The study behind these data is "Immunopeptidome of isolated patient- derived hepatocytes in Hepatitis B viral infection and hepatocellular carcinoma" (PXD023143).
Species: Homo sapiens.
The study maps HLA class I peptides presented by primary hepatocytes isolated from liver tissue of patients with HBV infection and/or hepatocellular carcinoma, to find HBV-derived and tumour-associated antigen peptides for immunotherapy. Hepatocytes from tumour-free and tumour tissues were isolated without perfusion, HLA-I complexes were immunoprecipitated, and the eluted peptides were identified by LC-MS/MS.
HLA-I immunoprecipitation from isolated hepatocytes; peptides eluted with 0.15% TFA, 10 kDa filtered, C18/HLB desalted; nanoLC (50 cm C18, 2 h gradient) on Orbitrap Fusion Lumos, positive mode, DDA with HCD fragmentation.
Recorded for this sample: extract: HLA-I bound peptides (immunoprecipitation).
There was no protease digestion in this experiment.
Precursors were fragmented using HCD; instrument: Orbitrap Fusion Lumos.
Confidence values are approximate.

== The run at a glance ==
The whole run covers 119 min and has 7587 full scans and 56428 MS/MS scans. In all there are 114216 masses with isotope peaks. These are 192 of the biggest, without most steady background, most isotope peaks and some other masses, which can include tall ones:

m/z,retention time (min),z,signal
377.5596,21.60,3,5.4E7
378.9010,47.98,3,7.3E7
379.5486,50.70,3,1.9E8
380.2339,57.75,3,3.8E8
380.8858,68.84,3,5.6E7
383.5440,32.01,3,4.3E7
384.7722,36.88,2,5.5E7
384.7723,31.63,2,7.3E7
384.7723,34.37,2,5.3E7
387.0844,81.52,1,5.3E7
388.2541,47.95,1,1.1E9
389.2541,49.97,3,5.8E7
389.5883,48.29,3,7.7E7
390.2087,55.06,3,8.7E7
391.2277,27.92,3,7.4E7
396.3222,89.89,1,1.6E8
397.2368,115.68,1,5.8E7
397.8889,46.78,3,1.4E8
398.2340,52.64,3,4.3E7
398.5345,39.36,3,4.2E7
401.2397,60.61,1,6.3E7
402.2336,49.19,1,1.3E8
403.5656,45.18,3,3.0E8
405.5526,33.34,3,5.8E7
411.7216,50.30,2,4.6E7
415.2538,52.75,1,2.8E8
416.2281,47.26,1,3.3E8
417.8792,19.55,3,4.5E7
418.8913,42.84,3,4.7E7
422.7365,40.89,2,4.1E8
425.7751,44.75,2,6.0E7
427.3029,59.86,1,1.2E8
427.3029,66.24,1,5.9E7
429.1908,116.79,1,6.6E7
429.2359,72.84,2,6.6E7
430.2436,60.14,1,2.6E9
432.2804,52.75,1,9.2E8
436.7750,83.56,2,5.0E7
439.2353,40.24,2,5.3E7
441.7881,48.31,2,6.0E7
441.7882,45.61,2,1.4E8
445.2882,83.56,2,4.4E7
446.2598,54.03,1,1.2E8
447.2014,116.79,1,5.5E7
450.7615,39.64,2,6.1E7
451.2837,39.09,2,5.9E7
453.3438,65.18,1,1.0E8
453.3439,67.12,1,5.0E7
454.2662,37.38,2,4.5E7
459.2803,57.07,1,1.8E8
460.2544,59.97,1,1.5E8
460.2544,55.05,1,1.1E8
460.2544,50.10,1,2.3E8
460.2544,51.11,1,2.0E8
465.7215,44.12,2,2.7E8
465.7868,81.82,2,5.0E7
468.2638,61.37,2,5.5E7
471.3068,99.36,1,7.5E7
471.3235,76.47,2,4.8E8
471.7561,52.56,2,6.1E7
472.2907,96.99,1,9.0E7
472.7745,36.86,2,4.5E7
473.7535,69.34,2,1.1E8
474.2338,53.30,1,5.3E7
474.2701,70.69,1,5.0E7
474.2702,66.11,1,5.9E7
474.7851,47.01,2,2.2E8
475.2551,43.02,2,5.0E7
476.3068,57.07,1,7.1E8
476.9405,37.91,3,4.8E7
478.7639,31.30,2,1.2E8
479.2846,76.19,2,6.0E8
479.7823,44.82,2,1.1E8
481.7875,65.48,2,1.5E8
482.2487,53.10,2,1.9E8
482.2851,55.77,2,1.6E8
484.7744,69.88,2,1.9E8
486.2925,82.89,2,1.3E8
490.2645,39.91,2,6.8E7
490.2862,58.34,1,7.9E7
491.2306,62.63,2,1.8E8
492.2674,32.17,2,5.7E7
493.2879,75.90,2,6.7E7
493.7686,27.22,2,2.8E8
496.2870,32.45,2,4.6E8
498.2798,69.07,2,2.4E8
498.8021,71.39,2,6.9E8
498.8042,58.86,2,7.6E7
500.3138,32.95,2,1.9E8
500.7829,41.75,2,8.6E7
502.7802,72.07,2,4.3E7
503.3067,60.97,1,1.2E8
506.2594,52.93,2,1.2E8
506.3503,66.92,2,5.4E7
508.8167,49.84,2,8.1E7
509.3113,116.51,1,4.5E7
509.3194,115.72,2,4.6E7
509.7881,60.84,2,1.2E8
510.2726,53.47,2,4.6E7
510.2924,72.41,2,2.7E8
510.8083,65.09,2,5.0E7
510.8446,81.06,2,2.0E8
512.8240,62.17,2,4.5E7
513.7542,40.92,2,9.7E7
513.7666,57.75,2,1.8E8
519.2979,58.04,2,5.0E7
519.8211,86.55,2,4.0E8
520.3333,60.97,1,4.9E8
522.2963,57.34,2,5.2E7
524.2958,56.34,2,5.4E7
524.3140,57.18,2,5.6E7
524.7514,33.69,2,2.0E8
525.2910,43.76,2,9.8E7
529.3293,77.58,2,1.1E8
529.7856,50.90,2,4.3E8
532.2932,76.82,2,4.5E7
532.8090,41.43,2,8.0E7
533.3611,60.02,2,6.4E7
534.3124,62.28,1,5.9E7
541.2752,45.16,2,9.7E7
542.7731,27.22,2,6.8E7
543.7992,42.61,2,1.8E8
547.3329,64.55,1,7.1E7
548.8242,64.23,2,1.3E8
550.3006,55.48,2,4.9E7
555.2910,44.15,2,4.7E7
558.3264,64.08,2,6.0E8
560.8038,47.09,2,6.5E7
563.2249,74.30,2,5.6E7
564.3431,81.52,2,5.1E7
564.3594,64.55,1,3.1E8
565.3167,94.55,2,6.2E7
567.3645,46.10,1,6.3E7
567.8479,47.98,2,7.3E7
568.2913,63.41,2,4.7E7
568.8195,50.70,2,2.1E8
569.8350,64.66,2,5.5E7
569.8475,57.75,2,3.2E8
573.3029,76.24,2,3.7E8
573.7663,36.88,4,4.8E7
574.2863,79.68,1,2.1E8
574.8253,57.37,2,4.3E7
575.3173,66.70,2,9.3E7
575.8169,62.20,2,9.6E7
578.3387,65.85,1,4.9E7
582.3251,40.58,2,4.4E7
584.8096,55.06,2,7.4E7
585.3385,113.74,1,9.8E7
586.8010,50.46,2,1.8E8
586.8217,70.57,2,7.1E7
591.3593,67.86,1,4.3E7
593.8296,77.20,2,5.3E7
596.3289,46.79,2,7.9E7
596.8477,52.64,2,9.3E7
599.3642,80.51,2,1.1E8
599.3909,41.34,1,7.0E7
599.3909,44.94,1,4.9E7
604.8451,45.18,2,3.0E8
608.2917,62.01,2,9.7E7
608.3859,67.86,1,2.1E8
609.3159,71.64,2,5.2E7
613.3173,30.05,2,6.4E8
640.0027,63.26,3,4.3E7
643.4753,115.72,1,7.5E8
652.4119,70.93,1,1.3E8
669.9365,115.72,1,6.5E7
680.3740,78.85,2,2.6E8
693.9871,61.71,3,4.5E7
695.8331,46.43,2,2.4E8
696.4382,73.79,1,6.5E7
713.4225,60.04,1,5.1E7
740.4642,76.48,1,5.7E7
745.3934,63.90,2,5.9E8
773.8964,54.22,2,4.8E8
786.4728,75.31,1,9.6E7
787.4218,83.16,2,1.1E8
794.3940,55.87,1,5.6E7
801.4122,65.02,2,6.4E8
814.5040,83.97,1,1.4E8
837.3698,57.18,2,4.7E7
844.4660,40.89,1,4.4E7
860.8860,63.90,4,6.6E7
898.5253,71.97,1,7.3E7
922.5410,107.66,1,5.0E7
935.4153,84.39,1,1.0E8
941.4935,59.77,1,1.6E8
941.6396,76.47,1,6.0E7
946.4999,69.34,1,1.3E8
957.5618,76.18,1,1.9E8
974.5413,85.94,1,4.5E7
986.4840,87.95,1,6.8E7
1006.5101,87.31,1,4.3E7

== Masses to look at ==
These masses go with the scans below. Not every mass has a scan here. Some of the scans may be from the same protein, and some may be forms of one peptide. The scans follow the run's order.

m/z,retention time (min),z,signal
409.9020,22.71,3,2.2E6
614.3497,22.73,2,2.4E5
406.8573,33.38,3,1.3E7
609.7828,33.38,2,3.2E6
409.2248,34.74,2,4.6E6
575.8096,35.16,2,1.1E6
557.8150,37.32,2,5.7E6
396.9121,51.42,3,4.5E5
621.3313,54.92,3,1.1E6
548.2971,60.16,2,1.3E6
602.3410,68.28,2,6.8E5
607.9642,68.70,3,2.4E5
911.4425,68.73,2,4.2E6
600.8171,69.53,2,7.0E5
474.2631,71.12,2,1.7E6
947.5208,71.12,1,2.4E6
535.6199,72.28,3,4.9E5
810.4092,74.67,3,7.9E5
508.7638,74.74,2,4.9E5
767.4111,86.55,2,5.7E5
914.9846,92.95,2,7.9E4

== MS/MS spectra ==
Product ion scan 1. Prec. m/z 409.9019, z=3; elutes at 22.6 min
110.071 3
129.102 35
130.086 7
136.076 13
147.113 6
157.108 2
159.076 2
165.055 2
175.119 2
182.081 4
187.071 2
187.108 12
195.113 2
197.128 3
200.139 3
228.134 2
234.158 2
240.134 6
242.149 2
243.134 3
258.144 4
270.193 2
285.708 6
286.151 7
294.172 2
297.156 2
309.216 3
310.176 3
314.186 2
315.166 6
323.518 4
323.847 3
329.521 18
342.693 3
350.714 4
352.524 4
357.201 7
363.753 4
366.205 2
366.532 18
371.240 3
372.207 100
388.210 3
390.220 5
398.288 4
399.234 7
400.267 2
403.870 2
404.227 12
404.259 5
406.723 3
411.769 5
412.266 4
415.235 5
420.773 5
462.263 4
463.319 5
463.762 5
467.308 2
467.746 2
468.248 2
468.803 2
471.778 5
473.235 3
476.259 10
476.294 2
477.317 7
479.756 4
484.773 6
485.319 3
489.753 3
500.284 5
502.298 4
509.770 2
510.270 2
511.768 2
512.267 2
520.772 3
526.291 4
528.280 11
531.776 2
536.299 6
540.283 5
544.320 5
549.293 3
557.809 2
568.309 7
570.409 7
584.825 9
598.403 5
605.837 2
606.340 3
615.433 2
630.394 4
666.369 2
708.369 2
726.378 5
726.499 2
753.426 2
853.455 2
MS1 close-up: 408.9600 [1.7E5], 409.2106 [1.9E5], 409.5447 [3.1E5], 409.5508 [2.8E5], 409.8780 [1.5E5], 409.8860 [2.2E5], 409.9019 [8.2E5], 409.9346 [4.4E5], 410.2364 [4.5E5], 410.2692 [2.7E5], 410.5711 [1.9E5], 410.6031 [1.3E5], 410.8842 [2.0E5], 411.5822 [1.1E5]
Proposed sequence: RELERQRQL [firm, 99%]
Protein: Intersectin-1 (ITSN1, Q15811)
Fragment ions: 242.149 is y2-H2O, 243.134 is y2-NH3, 286.151 is b2, 342.693 is b5++, 350.714 is y5++, 371.240 is a3, 399.234 is b3, 404.227 is prec-NH3+++, 406.723 is b6++, 415.235 is y6++, 471.778 is y7++, 476.259 is b7-NH3++, 484.773 is b7++, 500.284 is a4, 510.270 is b4-H2O, 528.280 is b4, 536.299 is y8++, 540.283 is b8-NH3++, 544.320 is y4, 666.369 is b5-H2O
Probable second peptide in the scan: RLKSIKNIQK [z=3] - 147.113 is y1, 270.193 is b2, 398.288 is b3, 485.319 is b4, 502.298 is y4, 598.403 is b5, 630.394 is y5, 726.499 is b6

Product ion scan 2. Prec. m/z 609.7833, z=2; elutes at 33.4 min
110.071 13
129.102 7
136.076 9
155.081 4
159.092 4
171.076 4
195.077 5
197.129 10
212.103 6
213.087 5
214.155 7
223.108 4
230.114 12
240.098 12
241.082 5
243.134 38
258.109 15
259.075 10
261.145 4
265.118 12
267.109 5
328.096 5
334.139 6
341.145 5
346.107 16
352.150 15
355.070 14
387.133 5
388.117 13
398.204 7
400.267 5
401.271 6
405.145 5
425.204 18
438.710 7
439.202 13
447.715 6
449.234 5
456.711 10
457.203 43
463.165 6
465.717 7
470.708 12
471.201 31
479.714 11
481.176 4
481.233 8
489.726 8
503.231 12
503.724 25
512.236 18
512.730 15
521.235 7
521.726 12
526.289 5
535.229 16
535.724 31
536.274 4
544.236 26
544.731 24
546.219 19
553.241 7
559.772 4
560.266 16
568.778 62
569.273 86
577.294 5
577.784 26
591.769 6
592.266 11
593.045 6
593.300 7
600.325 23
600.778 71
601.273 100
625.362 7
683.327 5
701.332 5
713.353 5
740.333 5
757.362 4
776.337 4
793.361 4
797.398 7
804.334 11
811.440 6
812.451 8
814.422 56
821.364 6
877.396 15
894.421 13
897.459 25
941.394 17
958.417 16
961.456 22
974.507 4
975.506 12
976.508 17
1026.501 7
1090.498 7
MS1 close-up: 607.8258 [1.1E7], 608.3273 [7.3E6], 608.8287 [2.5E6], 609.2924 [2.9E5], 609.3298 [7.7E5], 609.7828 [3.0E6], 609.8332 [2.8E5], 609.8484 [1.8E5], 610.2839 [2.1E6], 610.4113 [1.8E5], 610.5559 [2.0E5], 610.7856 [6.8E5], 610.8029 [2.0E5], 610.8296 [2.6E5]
Proposed sequence: QEM(ox)PRYHEL [firm, 99%]
Protein: Nectin-2 (NECTIN2, Q92692)
Fragment ions: 110.071 is immonium H, 136.076 is immonium Y, 230.114 is a2, 240.098 is b2-H2O, 241.082 is b2-NH3, 243.134 is y2-H2O, 258.109 is b2, 261.145 is y2, 267.109 is HE internal, 341.145 is b3-CH4SO, 387.133 is b3-H2O, 388.117 is b3-NH3, 398.204 is y3, 405.145 is b3, 449.234 is y7-CH4SO++, 470.708 is b7-H2O++, 471.201 is b7-NH3++, 479.714 is b7++, 481.233 is y7++, 535.229 is b8-H2O++, 535.724 is b8-NH3++, 544.236 is b8++, 577.784 is prec-CH4SO++, 600.778 is prec-H2O++, 601.273 is prec-NH3++, 683.327 is PRYHE internal, 757.362 is b6-CH4SO, 797.398 is y6-NH3, 804.334 is b6-NH3, 814.422 is y6, 821.364 is b6, 894.421 is b7-CH4SO, 897.459 is y7-CH4SO, 941.394 is b7-NH3, 958.417 is b7, 961.456 is y7, 1026.501 is y8-CH4SO, 1090.498 is y8

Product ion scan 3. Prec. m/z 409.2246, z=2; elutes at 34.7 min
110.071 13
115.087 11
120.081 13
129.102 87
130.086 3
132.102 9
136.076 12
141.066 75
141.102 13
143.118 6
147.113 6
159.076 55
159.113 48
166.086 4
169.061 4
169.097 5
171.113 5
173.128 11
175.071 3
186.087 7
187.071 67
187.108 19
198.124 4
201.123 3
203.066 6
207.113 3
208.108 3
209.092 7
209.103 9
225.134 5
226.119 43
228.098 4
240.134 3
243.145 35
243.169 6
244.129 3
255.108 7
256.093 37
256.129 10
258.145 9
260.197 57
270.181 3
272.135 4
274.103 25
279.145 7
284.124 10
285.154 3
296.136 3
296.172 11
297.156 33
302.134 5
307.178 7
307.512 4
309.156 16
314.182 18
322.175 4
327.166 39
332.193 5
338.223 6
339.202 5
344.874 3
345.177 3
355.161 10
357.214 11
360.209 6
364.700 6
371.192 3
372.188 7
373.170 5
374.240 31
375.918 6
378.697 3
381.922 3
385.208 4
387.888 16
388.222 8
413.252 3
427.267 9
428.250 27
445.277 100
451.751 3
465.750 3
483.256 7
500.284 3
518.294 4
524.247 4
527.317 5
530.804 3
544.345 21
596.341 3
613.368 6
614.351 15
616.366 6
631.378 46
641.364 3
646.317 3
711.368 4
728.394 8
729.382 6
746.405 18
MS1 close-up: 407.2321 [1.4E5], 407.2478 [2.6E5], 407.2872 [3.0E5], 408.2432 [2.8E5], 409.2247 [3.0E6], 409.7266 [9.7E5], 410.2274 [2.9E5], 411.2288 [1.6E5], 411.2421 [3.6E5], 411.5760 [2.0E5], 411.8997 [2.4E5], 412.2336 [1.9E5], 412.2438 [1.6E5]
Proposed sequence: ADSVANKL [firm, 99%]
Protein: OTU domain-containing protein 7A (OTUD7A, Q8TE49) (or a close relative)
Fragment ions: 132.102 is y1, 143.118 is VA-CO internal, 159.076 is a2, 159.113 is SV-CO internal, 169.061 is b2-H2O, 169.097 is SV-H2O internal, 171.113 is VA internal, 175.071 is DS-CO internal, 186.087 is AN internal, 187.071 is b2, 187.108 is SV internal, 203.066 is DS internal, 240.134 is SVA-H2O internal, 243.145 is NK internal, 243.169 is y2-NH3, 256.093 is b3-H2O, 258.145 is SVA internal, 260.197 is y2, 274.103 is b3, 284.124 is DSV-H2O internal, 285.154 is VAN internal, 302.134 is DSV internal, 314.182 is ANK internal, 345.177 is a4, 355.161 is b4-H2O, 357.214 is y3-NH3, 364.700 is y7-H2O++, 372.188 is SVAN internal, 373.170 is b4, 374.240 is y3, 413.252 is VANK internal, 427.267 is y4-H2O, 428.250 is y4-NH3, 445.277 is y4, 527.317 is y5-NH3, 544.345 is y5, 613.368 is y6-H2O, 614.351 is y6-NH3, 631.378 is y6, 728.394 is y7-H2O, 729.382 is y7-NH3, 746.405 is y7

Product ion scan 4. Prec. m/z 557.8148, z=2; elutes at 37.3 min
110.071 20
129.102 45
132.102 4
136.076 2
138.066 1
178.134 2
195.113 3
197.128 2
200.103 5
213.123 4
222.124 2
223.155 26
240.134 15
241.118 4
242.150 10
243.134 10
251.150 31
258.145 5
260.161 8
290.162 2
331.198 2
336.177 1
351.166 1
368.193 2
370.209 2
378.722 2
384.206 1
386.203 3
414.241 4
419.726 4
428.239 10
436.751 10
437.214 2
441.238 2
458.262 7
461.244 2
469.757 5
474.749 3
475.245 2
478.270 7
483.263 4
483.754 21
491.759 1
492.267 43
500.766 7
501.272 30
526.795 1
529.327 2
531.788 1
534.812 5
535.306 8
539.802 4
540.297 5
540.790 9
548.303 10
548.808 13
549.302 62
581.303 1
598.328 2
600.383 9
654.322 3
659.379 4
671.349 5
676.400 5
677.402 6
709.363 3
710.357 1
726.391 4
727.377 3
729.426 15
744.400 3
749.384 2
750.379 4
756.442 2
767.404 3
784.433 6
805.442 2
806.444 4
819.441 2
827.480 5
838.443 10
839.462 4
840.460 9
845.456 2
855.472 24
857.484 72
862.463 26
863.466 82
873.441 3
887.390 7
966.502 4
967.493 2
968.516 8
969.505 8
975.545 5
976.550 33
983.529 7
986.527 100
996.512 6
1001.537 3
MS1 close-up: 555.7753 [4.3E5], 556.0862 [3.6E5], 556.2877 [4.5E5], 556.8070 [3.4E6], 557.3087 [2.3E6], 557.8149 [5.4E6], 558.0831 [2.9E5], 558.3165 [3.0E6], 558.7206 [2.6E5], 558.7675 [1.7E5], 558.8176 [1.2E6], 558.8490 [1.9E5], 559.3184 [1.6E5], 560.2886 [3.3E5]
Proposed sequence: KEQERLAQL [firm, 99%]
Protein: Intersectin-1 (ITSN1, Q15811)
Fragment ions: 132.102 is y1, 200.103 is AQ internal, 240.134 is b2-H2O, 241.118 is b2-NH3, 242.150 is y2-H2O, 243.134 is y2-NH3, 258.145 is b2, 260.161 is y2, 331.198 is y3, 336.177 is b5++, 368.193 is b3-H2O, 384.206 is b6-NH3++, 386.203 is b3, 419.726 is b7-NH3++, 428.239 is b7++, 483.263 is b8-H2O++, 483.754 is b8-NH3++, 492.267 is b8++, 548.808 is prec-H2O++, 549.302 is prec-NH3++, 600.383 is y5, 654.322 is b5-NH3, 671.349 is b5, 729.426 is y6, 756.442 is a6, 767.404 is b6-NH3, 784.433 is b6, 827.480 is a7, 838.443 is b7-NH3, 840.460 is y7-NH3, 855.472 is b7, 857.484 is y7, 966.502 is b8-NH3, 968.516 is y8-H2O, 969.505 is y8-NH3, 983.529 is b8, 986.527 is y8
Probable second peptide in the scan: HLGESTVRTI [z=2] - 251.150 is b2, 437.214 is b4, 676.400 is y6, 805.442 is y7, 862.463 is y8, 975.545 is y9

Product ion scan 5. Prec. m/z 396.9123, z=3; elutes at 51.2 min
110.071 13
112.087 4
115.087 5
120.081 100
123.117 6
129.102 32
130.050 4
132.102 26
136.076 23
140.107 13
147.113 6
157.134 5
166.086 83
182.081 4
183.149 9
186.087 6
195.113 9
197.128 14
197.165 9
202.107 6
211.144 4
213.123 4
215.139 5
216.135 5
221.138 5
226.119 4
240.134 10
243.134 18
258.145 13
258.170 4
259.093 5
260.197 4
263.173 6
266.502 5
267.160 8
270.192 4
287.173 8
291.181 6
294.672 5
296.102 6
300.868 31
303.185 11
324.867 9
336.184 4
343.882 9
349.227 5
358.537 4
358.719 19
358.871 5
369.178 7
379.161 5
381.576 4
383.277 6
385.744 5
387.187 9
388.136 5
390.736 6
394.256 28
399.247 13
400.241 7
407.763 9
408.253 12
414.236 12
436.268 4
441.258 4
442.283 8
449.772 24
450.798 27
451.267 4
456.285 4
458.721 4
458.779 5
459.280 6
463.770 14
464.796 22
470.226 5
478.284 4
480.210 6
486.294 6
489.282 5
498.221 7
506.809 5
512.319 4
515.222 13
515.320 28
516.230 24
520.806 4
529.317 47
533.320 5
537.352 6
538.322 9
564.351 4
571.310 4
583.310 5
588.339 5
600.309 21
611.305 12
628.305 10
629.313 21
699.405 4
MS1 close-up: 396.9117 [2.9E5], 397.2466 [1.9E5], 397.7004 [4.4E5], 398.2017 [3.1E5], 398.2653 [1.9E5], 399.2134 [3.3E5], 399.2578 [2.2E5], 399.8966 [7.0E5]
Proposed sequence: RQRFKVLEL [firm, 99%]
Protein: Protein cereblon (CRBN, Q96SW2)
Fragment ions: 112.087 is immonium R-NH3, 120.081 is immonium F, 132.102 is y1, 221.138 is b3++, 243.134 is y2-H2O, 267.160 is b2-H2O, 294.672 is b4++, 358.719 is b5++, 399.247 is b6-H2O++, 408.253 is b6++, 456.285 is b7-NH3++, 464.796 is b7++, 520.806 is b8-NH3++, 529.317 is b8++, 571.310 is b4-NH3, 588.339 is b4, 699.405 is b5-NH3

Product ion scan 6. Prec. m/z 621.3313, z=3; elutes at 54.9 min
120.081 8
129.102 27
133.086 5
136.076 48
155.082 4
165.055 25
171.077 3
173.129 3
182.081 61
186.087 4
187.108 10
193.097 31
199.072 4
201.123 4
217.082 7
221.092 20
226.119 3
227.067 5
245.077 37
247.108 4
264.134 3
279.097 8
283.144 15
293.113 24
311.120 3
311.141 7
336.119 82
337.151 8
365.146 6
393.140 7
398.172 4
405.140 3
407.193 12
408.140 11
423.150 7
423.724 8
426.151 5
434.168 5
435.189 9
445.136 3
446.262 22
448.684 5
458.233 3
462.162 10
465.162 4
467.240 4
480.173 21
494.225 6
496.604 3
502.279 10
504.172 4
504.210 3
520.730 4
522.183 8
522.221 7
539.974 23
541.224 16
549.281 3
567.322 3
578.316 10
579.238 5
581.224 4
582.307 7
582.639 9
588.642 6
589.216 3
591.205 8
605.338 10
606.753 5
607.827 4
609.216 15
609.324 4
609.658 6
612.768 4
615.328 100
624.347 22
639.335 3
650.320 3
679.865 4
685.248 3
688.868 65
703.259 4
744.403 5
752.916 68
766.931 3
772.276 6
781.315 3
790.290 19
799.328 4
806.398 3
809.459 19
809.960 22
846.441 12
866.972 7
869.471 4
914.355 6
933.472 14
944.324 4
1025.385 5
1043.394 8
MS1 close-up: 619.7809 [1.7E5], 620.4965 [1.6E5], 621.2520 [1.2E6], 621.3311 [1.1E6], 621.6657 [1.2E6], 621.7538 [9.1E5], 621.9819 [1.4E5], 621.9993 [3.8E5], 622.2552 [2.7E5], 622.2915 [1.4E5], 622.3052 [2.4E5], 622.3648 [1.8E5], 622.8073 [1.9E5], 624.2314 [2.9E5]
Proposed sequence: EDIKENLESRRFQVV [firm, 99%]
Protein: 3-mercaptopyruvate sulfurtransferase (MPST, P25325)
Fragment ions: 120.081 is immonium F, 217.082 is a2, 227.067 is b2-H2O, 245.077 is b2, 446.262 is y7++, 502.279 is y12+++, 539.974 is y13+++, 567.322 is y9++, 578.316 is y14+++, 615.328 is prec-H2O+++, 624.347 is y10++, 679.865 is y11-H2O++, 688.868 is y11++, 744.403 is y12-NH3++, 752.916 is y12++, 809.459 is y13++, 809.960 is y13++ isotope, 866.972 is y14++

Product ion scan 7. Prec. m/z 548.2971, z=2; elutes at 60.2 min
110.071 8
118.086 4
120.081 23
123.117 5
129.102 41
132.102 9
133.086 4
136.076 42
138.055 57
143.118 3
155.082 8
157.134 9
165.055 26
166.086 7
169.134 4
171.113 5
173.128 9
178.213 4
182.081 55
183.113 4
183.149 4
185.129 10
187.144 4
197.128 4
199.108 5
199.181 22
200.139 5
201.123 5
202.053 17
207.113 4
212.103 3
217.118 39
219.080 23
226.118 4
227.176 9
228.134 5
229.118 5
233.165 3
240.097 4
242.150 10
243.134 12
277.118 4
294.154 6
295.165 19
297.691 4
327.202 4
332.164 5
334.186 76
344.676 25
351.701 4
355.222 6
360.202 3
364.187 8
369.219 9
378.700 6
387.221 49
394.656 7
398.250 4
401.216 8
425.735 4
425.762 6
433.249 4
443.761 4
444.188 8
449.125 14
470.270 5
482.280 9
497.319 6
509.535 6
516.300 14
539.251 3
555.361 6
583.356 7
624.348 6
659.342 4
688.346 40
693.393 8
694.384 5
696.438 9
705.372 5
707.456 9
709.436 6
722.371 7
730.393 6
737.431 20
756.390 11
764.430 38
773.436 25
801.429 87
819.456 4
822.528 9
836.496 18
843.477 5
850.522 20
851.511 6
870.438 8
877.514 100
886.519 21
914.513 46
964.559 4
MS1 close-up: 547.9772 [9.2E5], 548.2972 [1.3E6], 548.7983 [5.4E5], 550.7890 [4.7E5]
Proposed sequence: AM(ox)IARELLY [firm, 99%]
Protein: Double-stranded RNA-binding protein Staufen homolog 1 (STAU1, O95793)
Fragment ions: 136.076 is immonium Y, 155.082 is b2-CH4SO, 182.081 is y1, 219.080 is b2, 295.165 is y2, 332.164 is b3, 344.676 is b6++, 401.216 is b7++, 470.270 is IARE internal, 516.300 is prec-CH4SO++, 624.348 is b6-CH4SO, 688.346 is b6, 693.393 is y5, 737.431 is b7-CH4SO, 764.430 is y6, 773.436 is a7, 801.429 is b7, 877.514 is y7, 886.519 is a8, 914.513 is b8

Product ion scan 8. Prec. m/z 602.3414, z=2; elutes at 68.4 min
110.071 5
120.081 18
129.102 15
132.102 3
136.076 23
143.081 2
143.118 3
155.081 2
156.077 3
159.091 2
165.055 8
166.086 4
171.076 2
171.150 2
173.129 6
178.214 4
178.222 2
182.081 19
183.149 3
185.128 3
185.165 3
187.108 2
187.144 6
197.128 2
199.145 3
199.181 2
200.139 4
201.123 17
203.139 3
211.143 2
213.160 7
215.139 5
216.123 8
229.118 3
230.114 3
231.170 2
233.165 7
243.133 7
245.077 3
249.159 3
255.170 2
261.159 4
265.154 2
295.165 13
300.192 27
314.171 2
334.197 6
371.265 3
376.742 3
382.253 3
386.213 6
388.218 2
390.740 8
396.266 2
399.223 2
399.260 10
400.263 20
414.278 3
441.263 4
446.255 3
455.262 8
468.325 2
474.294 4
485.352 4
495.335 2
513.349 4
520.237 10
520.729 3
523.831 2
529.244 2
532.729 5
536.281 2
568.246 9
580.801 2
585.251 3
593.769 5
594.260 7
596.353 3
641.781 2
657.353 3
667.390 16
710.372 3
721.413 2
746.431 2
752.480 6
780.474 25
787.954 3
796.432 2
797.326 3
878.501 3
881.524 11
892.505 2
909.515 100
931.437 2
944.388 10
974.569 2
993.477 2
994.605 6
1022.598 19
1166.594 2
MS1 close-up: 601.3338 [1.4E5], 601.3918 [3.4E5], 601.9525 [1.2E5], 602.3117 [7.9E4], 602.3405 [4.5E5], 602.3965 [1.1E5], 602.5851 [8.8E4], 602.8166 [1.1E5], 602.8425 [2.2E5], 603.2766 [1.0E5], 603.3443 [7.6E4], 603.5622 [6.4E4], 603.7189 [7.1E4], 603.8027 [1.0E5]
Proposed sequence: TQRPIALELY [firm, 99%]
Protein: HBS1-like protein (HBS1L, Q9Y450)
Fragment ions: 136.076 is immonium Y, 182.081 is y1, 230.114 is b2, 295.165 is y2, 314.171 is ALE internal, 334.197 is b6++, 386.213 is b3, 390.740 is b7++, 446.255 is b8-H2O++, 455.262 is b8++, 596.353 is b5, 667.390 is b6, 721.413 is y6, 752.480 is a7, 780.474 is b7, 881.524 is a8, 909.515 is b8, 974.569 is y8, 994.605 is a9, 1022.598 is b9

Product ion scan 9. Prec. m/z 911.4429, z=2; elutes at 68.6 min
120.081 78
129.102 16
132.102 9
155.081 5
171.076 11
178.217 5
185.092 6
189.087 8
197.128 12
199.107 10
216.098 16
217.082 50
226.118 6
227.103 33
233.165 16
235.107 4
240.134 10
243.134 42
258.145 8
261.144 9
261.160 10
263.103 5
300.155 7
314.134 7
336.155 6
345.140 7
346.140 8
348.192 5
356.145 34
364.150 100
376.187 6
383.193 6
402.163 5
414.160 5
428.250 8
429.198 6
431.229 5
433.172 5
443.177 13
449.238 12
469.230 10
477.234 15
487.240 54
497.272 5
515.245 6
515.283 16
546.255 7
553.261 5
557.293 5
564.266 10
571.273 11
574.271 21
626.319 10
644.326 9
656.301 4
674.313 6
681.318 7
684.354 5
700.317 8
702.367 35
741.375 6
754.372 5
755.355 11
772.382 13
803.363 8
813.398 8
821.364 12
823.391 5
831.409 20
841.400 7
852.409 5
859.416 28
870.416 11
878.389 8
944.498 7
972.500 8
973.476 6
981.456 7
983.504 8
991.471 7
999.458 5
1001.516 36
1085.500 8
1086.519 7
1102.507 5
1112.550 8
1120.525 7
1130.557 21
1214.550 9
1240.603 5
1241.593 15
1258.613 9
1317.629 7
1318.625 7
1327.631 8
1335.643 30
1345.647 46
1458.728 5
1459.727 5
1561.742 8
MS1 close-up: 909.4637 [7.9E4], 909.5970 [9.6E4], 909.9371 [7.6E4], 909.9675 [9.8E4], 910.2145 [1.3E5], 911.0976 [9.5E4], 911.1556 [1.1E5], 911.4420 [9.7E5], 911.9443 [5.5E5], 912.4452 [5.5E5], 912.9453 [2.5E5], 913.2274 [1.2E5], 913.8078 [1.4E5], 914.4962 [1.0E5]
Proposed sequence: TDFLSQEGLEKSPEEI [firm, 99%]
Protein: 3-mercaptopyruvate sulfurtransferase (MPST, P25325)
Fragment ions: 120.081 is immonium F, 132.102 is y1, 185.092 is SP internal, 189.087 is a2, 199.107 is PE-CO internal, 216.098 is SQ internal, 217.082 is b2, 227.103 is PE internal, 233.165 is FL-CO internal, 235.107 is DF-CO internal, 240.134 is EK-H2O internal, 243.134 is y2-H2O, 258.145 is EK internal, 261.144 is y2, 261.160 is FL internal, 263.103 is DF internal, 300.155 is EGL internal, 314.134 is SPE internal, 336.155 is a3, 345.140 is SQE internal, 346.140 is b3-H2O, 348.192 is FLS internal, 356.145 is PEE internal, 364.150 is b3, 376.187 is DFL internal, 402.163 is SQEG internal, 428.250 is GLEK internal, 429.198 is EGLE internal, 443.177 is SPEE internal, 449.238 is a4, 469.230 is y4-H2O, 477.234 is b4, 487.240 is y4, 546.255 is b5-H2O, 564.266 is b5, 574.271 is y5, 674.313 is b6-H2O, 684.354 is y6-H2O, 702.367 is y6, 803.363 is b7-H2O, 813.398 is y7-H2O, 821.364 is b7, 831.409 is y7, 852.409 is y15-NH3++, 878.389 is b8, 944.498 is y8, 983.504 is y9-H2O, 991.471 is b9, 1001.516 is y9, 1102.507 is b10-H2O, 1112.550 is y10-H2O, 1120.525 is b10, 1130.557 is y10, 1240.603 is y11-H2O, 1241.593 is y11-NH3, 1258.613 is y11, 1317.629 is b12-H2O, 1318.625 is b12-NH3, 1327.631 is y12-H2O, 1335.643 is b12, 1345.647 is y12, 1458.728 is y13, 1459.727 is y13 isotope, 1561.742 is b14

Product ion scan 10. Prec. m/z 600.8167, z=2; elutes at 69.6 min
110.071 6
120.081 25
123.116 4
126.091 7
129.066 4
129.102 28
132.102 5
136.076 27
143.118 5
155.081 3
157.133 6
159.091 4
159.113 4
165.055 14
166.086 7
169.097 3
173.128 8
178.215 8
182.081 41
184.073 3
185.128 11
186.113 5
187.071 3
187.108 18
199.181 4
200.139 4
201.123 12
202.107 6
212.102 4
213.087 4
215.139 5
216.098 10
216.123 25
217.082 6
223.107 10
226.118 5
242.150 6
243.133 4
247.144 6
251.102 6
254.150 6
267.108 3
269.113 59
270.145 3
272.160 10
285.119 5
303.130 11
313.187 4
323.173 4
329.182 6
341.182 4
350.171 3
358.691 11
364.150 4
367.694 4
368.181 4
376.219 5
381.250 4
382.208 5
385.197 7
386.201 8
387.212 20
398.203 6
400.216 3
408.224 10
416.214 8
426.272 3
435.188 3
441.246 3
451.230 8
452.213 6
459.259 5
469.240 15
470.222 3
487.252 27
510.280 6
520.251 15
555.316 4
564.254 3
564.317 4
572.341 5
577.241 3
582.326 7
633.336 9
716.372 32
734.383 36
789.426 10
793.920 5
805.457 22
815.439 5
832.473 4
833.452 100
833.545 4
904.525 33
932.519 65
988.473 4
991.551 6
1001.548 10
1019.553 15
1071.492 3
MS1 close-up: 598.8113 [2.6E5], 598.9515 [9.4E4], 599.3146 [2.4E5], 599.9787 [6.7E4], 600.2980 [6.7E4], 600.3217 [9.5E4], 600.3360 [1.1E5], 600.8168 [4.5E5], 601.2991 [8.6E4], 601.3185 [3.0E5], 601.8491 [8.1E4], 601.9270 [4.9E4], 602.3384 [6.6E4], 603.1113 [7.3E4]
Proposed sequence: RTFDLTVVSY [firm, 99%]
Protein: Intermembrane lipid transfer protein VPS13C (VPS13C, Q709C8)
Fragment ions: 120.081 is immonium F, 136.076 is immonium Y, 159.113 is VS-CO internal, 169.097 is VS-H2O internal, 173.128 is TV-CO internal, 182.081 is y1, 187.108 is VS internal, 201.123 is TV internal, 215.139 is LT internal, 251.102 is y2-H2O, 269.113 is y2, 350.171 is y3-H2O, 358.691 is b6-H2O++, 364.150 is TFD internal, 367.694 is b6++, 368.181 is y3, 387.212 is b3-H2O, 408.224 is b7-H2O++, 510.280 is b9++, 520.251 is b4, 633.336 is b5, 716.372 is b6-H2O, 734.383 is b6, 805.457 is a7, 815.439 is b7-H2O, 833.452 is b7, 904.525 is a8, 932.519 is b8, 991.551 is a9, 1001.548 is b9-H2O, 1019.553 is b9

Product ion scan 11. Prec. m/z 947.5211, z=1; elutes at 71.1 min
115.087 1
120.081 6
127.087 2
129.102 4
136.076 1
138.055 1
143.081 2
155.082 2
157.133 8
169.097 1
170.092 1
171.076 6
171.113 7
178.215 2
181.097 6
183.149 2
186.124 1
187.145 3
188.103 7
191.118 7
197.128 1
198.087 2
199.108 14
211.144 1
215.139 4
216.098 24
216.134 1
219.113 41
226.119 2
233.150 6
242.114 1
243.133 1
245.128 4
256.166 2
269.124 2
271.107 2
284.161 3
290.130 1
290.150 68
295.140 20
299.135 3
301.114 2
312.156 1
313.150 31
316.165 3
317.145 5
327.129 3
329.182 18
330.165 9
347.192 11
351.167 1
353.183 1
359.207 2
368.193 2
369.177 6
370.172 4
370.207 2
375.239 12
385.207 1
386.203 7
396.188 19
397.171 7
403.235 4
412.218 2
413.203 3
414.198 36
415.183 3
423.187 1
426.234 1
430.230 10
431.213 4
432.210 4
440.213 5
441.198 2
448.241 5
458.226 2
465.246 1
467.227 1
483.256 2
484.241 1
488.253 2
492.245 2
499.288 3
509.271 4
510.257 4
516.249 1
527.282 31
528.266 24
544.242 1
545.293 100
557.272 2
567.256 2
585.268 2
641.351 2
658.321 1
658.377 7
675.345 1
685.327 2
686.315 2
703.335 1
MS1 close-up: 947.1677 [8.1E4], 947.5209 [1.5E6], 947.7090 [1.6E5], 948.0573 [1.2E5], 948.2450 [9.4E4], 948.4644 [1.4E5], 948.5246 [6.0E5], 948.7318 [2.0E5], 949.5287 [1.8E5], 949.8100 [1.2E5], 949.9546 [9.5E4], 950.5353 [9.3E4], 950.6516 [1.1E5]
Proposed sequence: FAAIPTNTL [firm, 99%]
Protein: Muscular LMNA-interacting protein (MLIP, Q5VWP3)
Fragment ions: 115.087 is AA-CO internal, 120.081 is immonium F, 143.081 is AA internal, 171.113 is PT-CO internal, 181.097 is PT-H2O internal, 183.149 is IP-CO internal, 188.103 is TN-CO internal, 191.118 is a2, 198.087 is TN-H2O internal, 199.108 is PT internal, 211.144 is IP internal, 215.139 is y2-H2O, 216.098 is TN internal, 219.113 is b2, 233.150 is y2, 256.166 is AAI internal, 290.150 is b3, 295.140 is PTN-H2O internal, 299.135 is TNT-H2O internal, 313.150 is PTN internal, 317.145 is TNT internal, 329.182 is y3-H2O, 347.192 is y3, 375.239 is a4, 403.235 is b4, 414.198 is PTNT internal, 426.234 is IPTN internal, 430.230 is y4-H2O, 431.213 is y4-NH3, 448.241 is y4, 527.282 is y5-H2O, 528.266 is y5-NH3, 545.293 is y5, 641.351 is y6-NH3, 658.377 is y6

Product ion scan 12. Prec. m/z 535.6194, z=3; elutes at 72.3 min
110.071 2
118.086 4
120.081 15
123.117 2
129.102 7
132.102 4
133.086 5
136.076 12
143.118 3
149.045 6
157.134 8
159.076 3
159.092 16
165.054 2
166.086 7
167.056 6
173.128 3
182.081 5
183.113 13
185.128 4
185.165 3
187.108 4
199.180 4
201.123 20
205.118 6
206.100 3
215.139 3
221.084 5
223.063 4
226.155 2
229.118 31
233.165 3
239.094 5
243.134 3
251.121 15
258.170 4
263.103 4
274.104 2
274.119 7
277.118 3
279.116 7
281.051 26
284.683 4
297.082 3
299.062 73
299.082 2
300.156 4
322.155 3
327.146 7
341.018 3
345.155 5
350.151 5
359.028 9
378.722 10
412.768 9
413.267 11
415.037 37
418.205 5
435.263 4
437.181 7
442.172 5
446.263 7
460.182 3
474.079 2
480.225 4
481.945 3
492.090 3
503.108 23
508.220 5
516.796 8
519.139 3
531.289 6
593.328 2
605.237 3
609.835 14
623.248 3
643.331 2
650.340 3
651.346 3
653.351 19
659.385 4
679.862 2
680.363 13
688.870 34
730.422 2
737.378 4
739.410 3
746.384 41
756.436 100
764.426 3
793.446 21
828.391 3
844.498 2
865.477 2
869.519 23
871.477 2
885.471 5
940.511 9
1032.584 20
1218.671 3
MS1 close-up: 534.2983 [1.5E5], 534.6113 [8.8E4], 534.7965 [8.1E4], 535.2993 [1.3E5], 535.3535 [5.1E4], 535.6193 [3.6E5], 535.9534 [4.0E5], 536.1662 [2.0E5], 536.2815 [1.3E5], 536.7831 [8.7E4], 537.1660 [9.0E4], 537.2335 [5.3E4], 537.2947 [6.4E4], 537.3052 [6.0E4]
Proposed sequence: LDASWYLPKLGRDA [firm, 99%]
Protein: 3-mercaptopyruvate sulfurtransferase (MPST, P25325)
Fragment ions: 136.076 is immonium Y, 159.076 is AS internal, 159.092 is immonium W, 201.123 is a2, 226.155 is PK internal, 229.118 is b2, 274.104 is DAS internal, 274.119 is SW internal, 300.156 is b3, 322.155 is WY-CO internal, 327.146 is ASW-H2O internal, 345.155 is ASW internal, 350.151 is WY internal, 378.722 is y7++, 418.205 is y4, 435.263 is y8++, 437.181 is SWY internal, 460.182 is DASW internal, 508.220 is ASWY internal, 516.796 is y9++, 531.289 is y5, 609.835 is y10++, 653.351 is y11++, 659.385 is y6, 679.862 is y12-H2O++, 680.363 is y12-NH3++, 688.870 is y12++, 737.378 is y13-H2O++, 739.410 is y7-NH3, 746.384 is y13++, 756.436 is y7, 869.519 is y8, 1032.584 is y9, 1218.671 is y10

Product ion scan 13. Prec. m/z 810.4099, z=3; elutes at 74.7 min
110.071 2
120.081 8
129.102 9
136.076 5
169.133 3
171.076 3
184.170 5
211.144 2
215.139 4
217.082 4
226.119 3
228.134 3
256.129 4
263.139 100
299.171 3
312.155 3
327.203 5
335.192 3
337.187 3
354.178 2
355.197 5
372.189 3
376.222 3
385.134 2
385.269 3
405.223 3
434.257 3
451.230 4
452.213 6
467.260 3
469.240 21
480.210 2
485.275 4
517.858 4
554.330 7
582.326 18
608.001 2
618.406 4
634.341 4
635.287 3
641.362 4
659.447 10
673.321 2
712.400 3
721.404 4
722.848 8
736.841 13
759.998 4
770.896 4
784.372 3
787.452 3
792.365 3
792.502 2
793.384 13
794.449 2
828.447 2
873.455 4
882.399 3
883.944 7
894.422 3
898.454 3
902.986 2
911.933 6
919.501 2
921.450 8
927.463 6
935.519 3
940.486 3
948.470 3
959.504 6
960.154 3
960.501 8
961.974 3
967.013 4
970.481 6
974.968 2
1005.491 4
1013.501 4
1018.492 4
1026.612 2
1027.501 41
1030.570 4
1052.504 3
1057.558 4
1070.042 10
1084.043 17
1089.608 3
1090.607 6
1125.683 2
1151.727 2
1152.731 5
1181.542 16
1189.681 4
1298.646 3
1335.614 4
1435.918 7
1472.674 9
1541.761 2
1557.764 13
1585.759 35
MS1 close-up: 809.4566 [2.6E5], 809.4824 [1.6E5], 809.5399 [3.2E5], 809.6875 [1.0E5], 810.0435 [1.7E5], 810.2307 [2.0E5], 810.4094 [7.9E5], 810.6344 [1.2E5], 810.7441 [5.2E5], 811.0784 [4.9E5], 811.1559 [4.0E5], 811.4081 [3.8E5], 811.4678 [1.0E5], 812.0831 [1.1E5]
Proposed sequence: GTEPEPRDGIEPGHIPGTVNIPF [good, 90%]
Protein: 3-mercaptopyruvate sulfurtransferase (MPST, P25325)
Fragment ions: 110.071 is immonium H, 120.081 is immonium F, 211.144 is IP internal, 228.134 is NI internal, 256.129 is PGT internal, 263.139 is y2, 327.203 is VNI internal, 355.197 is PGTV internal, 372.189 is GTVN internal, 376.222 is y3, 405.223 is PGHI internal, 469.240 is PGTVN internal, 582.326 is PGTVNI internal, 736.841 is b14++, 784.372 is b15-H2O++, 793.384 is b15++, 882.399 is b8, 911.933 is b18-H2O++, 961.974 is b19-NH3++, 970.481 is b19++, 1018.492 is b20-H2O++, 1027.501 is b20++, 1052.504 is b10, 1084.043 is b21++, 1181.542 is b11, 1335.614 is b13, 1472.674 is b14, 1557.764 is a15, 1585.759 is b15

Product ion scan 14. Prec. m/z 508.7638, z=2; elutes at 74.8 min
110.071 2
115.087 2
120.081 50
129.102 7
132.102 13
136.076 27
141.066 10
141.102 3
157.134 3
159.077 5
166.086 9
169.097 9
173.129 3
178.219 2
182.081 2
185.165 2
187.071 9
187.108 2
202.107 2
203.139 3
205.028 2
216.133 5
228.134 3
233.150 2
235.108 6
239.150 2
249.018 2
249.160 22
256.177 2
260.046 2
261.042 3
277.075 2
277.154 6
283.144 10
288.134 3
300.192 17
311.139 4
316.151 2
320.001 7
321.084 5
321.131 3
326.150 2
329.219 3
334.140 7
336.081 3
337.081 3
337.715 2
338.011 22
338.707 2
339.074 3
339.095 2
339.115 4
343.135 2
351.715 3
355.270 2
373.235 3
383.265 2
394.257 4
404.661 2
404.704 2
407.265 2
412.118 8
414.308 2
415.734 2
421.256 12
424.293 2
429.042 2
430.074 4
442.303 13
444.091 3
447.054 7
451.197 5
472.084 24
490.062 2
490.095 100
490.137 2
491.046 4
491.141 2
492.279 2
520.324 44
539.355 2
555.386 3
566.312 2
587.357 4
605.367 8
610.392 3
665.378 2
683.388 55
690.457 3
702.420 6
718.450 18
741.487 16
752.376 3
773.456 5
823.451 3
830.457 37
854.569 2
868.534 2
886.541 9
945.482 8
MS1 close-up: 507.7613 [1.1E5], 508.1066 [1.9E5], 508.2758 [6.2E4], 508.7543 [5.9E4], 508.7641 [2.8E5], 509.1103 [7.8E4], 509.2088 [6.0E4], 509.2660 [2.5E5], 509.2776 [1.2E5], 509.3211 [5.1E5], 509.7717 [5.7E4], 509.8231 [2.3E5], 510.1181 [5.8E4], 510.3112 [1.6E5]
Proposed sequence: ADFYVRVF [firm, 99%]
Protein: tRNA (guanine(26)-N(2))-dimethyltransferase (TRMT1, Q9NXH9)
Fragment ions: 120.081 is immonium F, 136.076 is immonium Y, 159.077 is a2, 166.086 is y1, 187.071 is b2, 334.140 is b3, 415.734 is y6++, 421.256 is y3, 520.324 is y4, 566.312 is FYVR internal, 683.388 is y5, 752.376 is b6, 830.457 is y6, 945.482 is y7
Probable second peptide in the scan: YLSKIIPAL [z=2] - 132.102 is y1, 203.139 is y2, 277.154 is b2, 300.192 is y3, 492.279 is b4, 605.367 is b5, 718.450 is b6, 741.487 is y7, 854.569 is y8, 886.541 is b8

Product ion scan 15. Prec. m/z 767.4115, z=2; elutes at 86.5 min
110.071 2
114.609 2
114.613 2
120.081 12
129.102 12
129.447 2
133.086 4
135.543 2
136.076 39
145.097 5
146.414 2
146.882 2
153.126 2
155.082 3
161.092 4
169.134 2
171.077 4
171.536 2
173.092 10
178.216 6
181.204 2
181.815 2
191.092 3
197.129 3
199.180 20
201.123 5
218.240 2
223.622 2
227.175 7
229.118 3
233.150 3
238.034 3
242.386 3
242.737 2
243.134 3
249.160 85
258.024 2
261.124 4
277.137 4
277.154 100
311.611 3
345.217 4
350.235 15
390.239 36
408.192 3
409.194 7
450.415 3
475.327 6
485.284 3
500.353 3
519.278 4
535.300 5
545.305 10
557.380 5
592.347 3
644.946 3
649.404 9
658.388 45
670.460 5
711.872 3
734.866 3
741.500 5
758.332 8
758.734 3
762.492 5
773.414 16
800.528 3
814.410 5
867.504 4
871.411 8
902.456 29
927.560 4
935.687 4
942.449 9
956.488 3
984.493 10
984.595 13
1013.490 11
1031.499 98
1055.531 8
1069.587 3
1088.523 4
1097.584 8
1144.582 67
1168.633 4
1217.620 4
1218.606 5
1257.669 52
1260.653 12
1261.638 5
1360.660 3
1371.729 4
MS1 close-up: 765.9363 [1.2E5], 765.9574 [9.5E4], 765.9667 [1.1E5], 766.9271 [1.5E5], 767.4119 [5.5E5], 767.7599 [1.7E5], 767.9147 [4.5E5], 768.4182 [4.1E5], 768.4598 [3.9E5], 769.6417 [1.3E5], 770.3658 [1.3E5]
Proposed sequence: YLLIEEDIRDLAA [firm, 99%]
Protein: Deoxynucleotidyltransferase terminal-interacting protein 1 (DNTTIP1, Q9H147)
Fragment ions: 136.076 is immonium Y, 161.092 is y2, 199.180 is LL-CO internal, 201.123 is DI-CO internal, 227.175 is LL internal, 229.118 is DI internal, 243.134 is IE internal, 249.160 is a2, 277.154 is b2, 390.239 is b3, 545.305 is y5, 658.388 is y6, 773.414 is y7, 902.456 is y8, 1013.490 is y9-H2O, 1031.499 is y9, 1144.582 is y10, 1257.669 is y11, 1260.653 is b10

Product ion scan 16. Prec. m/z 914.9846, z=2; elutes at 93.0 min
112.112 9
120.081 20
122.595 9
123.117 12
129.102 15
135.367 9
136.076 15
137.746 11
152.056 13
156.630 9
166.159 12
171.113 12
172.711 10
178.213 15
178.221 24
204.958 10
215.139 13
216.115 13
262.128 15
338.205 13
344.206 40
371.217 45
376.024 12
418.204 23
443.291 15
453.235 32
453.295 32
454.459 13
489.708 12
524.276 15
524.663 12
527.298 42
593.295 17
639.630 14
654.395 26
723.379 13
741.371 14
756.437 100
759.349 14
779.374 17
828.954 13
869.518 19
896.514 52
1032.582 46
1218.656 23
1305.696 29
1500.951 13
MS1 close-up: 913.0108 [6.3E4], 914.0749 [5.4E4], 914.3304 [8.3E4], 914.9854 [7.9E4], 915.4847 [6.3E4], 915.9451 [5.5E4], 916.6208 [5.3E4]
Compared with scan 12, the neutral mass is about 224.12 Da heavier. Shared peaks include scan 12's y4, y7, y8, y9 and y10. Moved by the same mass: that scan's b2 to 453.235 (b4 here), b3 to 524.276 (b5 here).
Proposed sequence: (pyro)-QLLDASWYLPKLGRDA [firm, 99%]
Protein: 3-mercaptopyruvate sulfurtransferase (MPST, P25325)
Fragment ions: 136.076 is immonium Y, 338.205 is b3, 418.204 is y4, 453.235 is b4, 524.276 is b5, 593.295 is b6-H2O, 756.437 is y7, 779.374 is b7-H2O, 869.518 is y8, 1032.582 is y9, 1218.656 is y10, 1305.696 is y11

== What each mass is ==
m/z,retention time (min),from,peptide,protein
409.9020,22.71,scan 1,RELERQRQL,ITSN1
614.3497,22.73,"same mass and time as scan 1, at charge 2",RELERQRQL,ITSN1
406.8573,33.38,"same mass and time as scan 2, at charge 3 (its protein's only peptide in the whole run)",QEM(ox)PRYHEL,NECTIN2 (rests on one peptide)
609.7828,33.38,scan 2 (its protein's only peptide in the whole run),QEM(ox)PRYHEL,NECTIN2 (rests on one peptide)
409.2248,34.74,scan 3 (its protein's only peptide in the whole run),ADSVANKL,OTUD7A (or a close relative) (rests on one peptide)
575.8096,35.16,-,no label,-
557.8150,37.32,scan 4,KEQERLAQL,ITSN1
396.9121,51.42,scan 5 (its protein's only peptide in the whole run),RQRFKVLEL,CRBN (rests on one peptide)
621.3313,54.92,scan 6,EDIKENLESRRFQVV,MPST
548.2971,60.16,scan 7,AM(ox)IARELLY,STAU1
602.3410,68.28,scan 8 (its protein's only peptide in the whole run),TQRPIALELY,HBS1L (rests on one peptide)
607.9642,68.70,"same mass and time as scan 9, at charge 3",TDFLSQEGLEKSPEEI,MPST
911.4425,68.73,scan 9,TDFLSQEGLEKSPEEI,MPST
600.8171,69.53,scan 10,RTFDLTVVSY,VPS13C
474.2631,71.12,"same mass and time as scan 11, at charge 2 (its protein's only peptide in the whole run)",FAAIPTNTL,MLIP (rests on one peptide)
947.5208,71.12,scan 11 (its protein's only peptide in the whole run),FAAIPTNTL,MLIP (rests on one peptide)
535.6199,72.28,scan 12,LDASWYLPKLGRDA,MPST
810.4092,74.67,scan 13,GTEPEPRDGIEPGHIPGTVNIPF,MPST
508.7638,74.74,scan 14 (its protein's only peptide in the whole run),ADFYVRVF,TRMT1 (rests on one peptide)
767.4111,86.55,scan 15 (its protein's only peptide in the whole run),YLLIEEDIRDLAA,DNTTIP1 (rests on one peptide)
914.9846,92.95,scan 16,(pyro)-QLLDASWYLPKLGRDA,MPST

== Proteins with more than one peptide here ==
- Scans 1 and 4: 2 peptides of Intersectin-1 (ITSN1, Q15811). These scans cover residues 378-386 and 439-447 of its 1721 residues.
- Scans 6, 9, 12, 13 and 16: 5 peptides of 3-mercaptopyruvate sulfurtransferase (MPST, P25325). These scans cover residues 30-45, 167-181 and 191-229 of its 297 residues.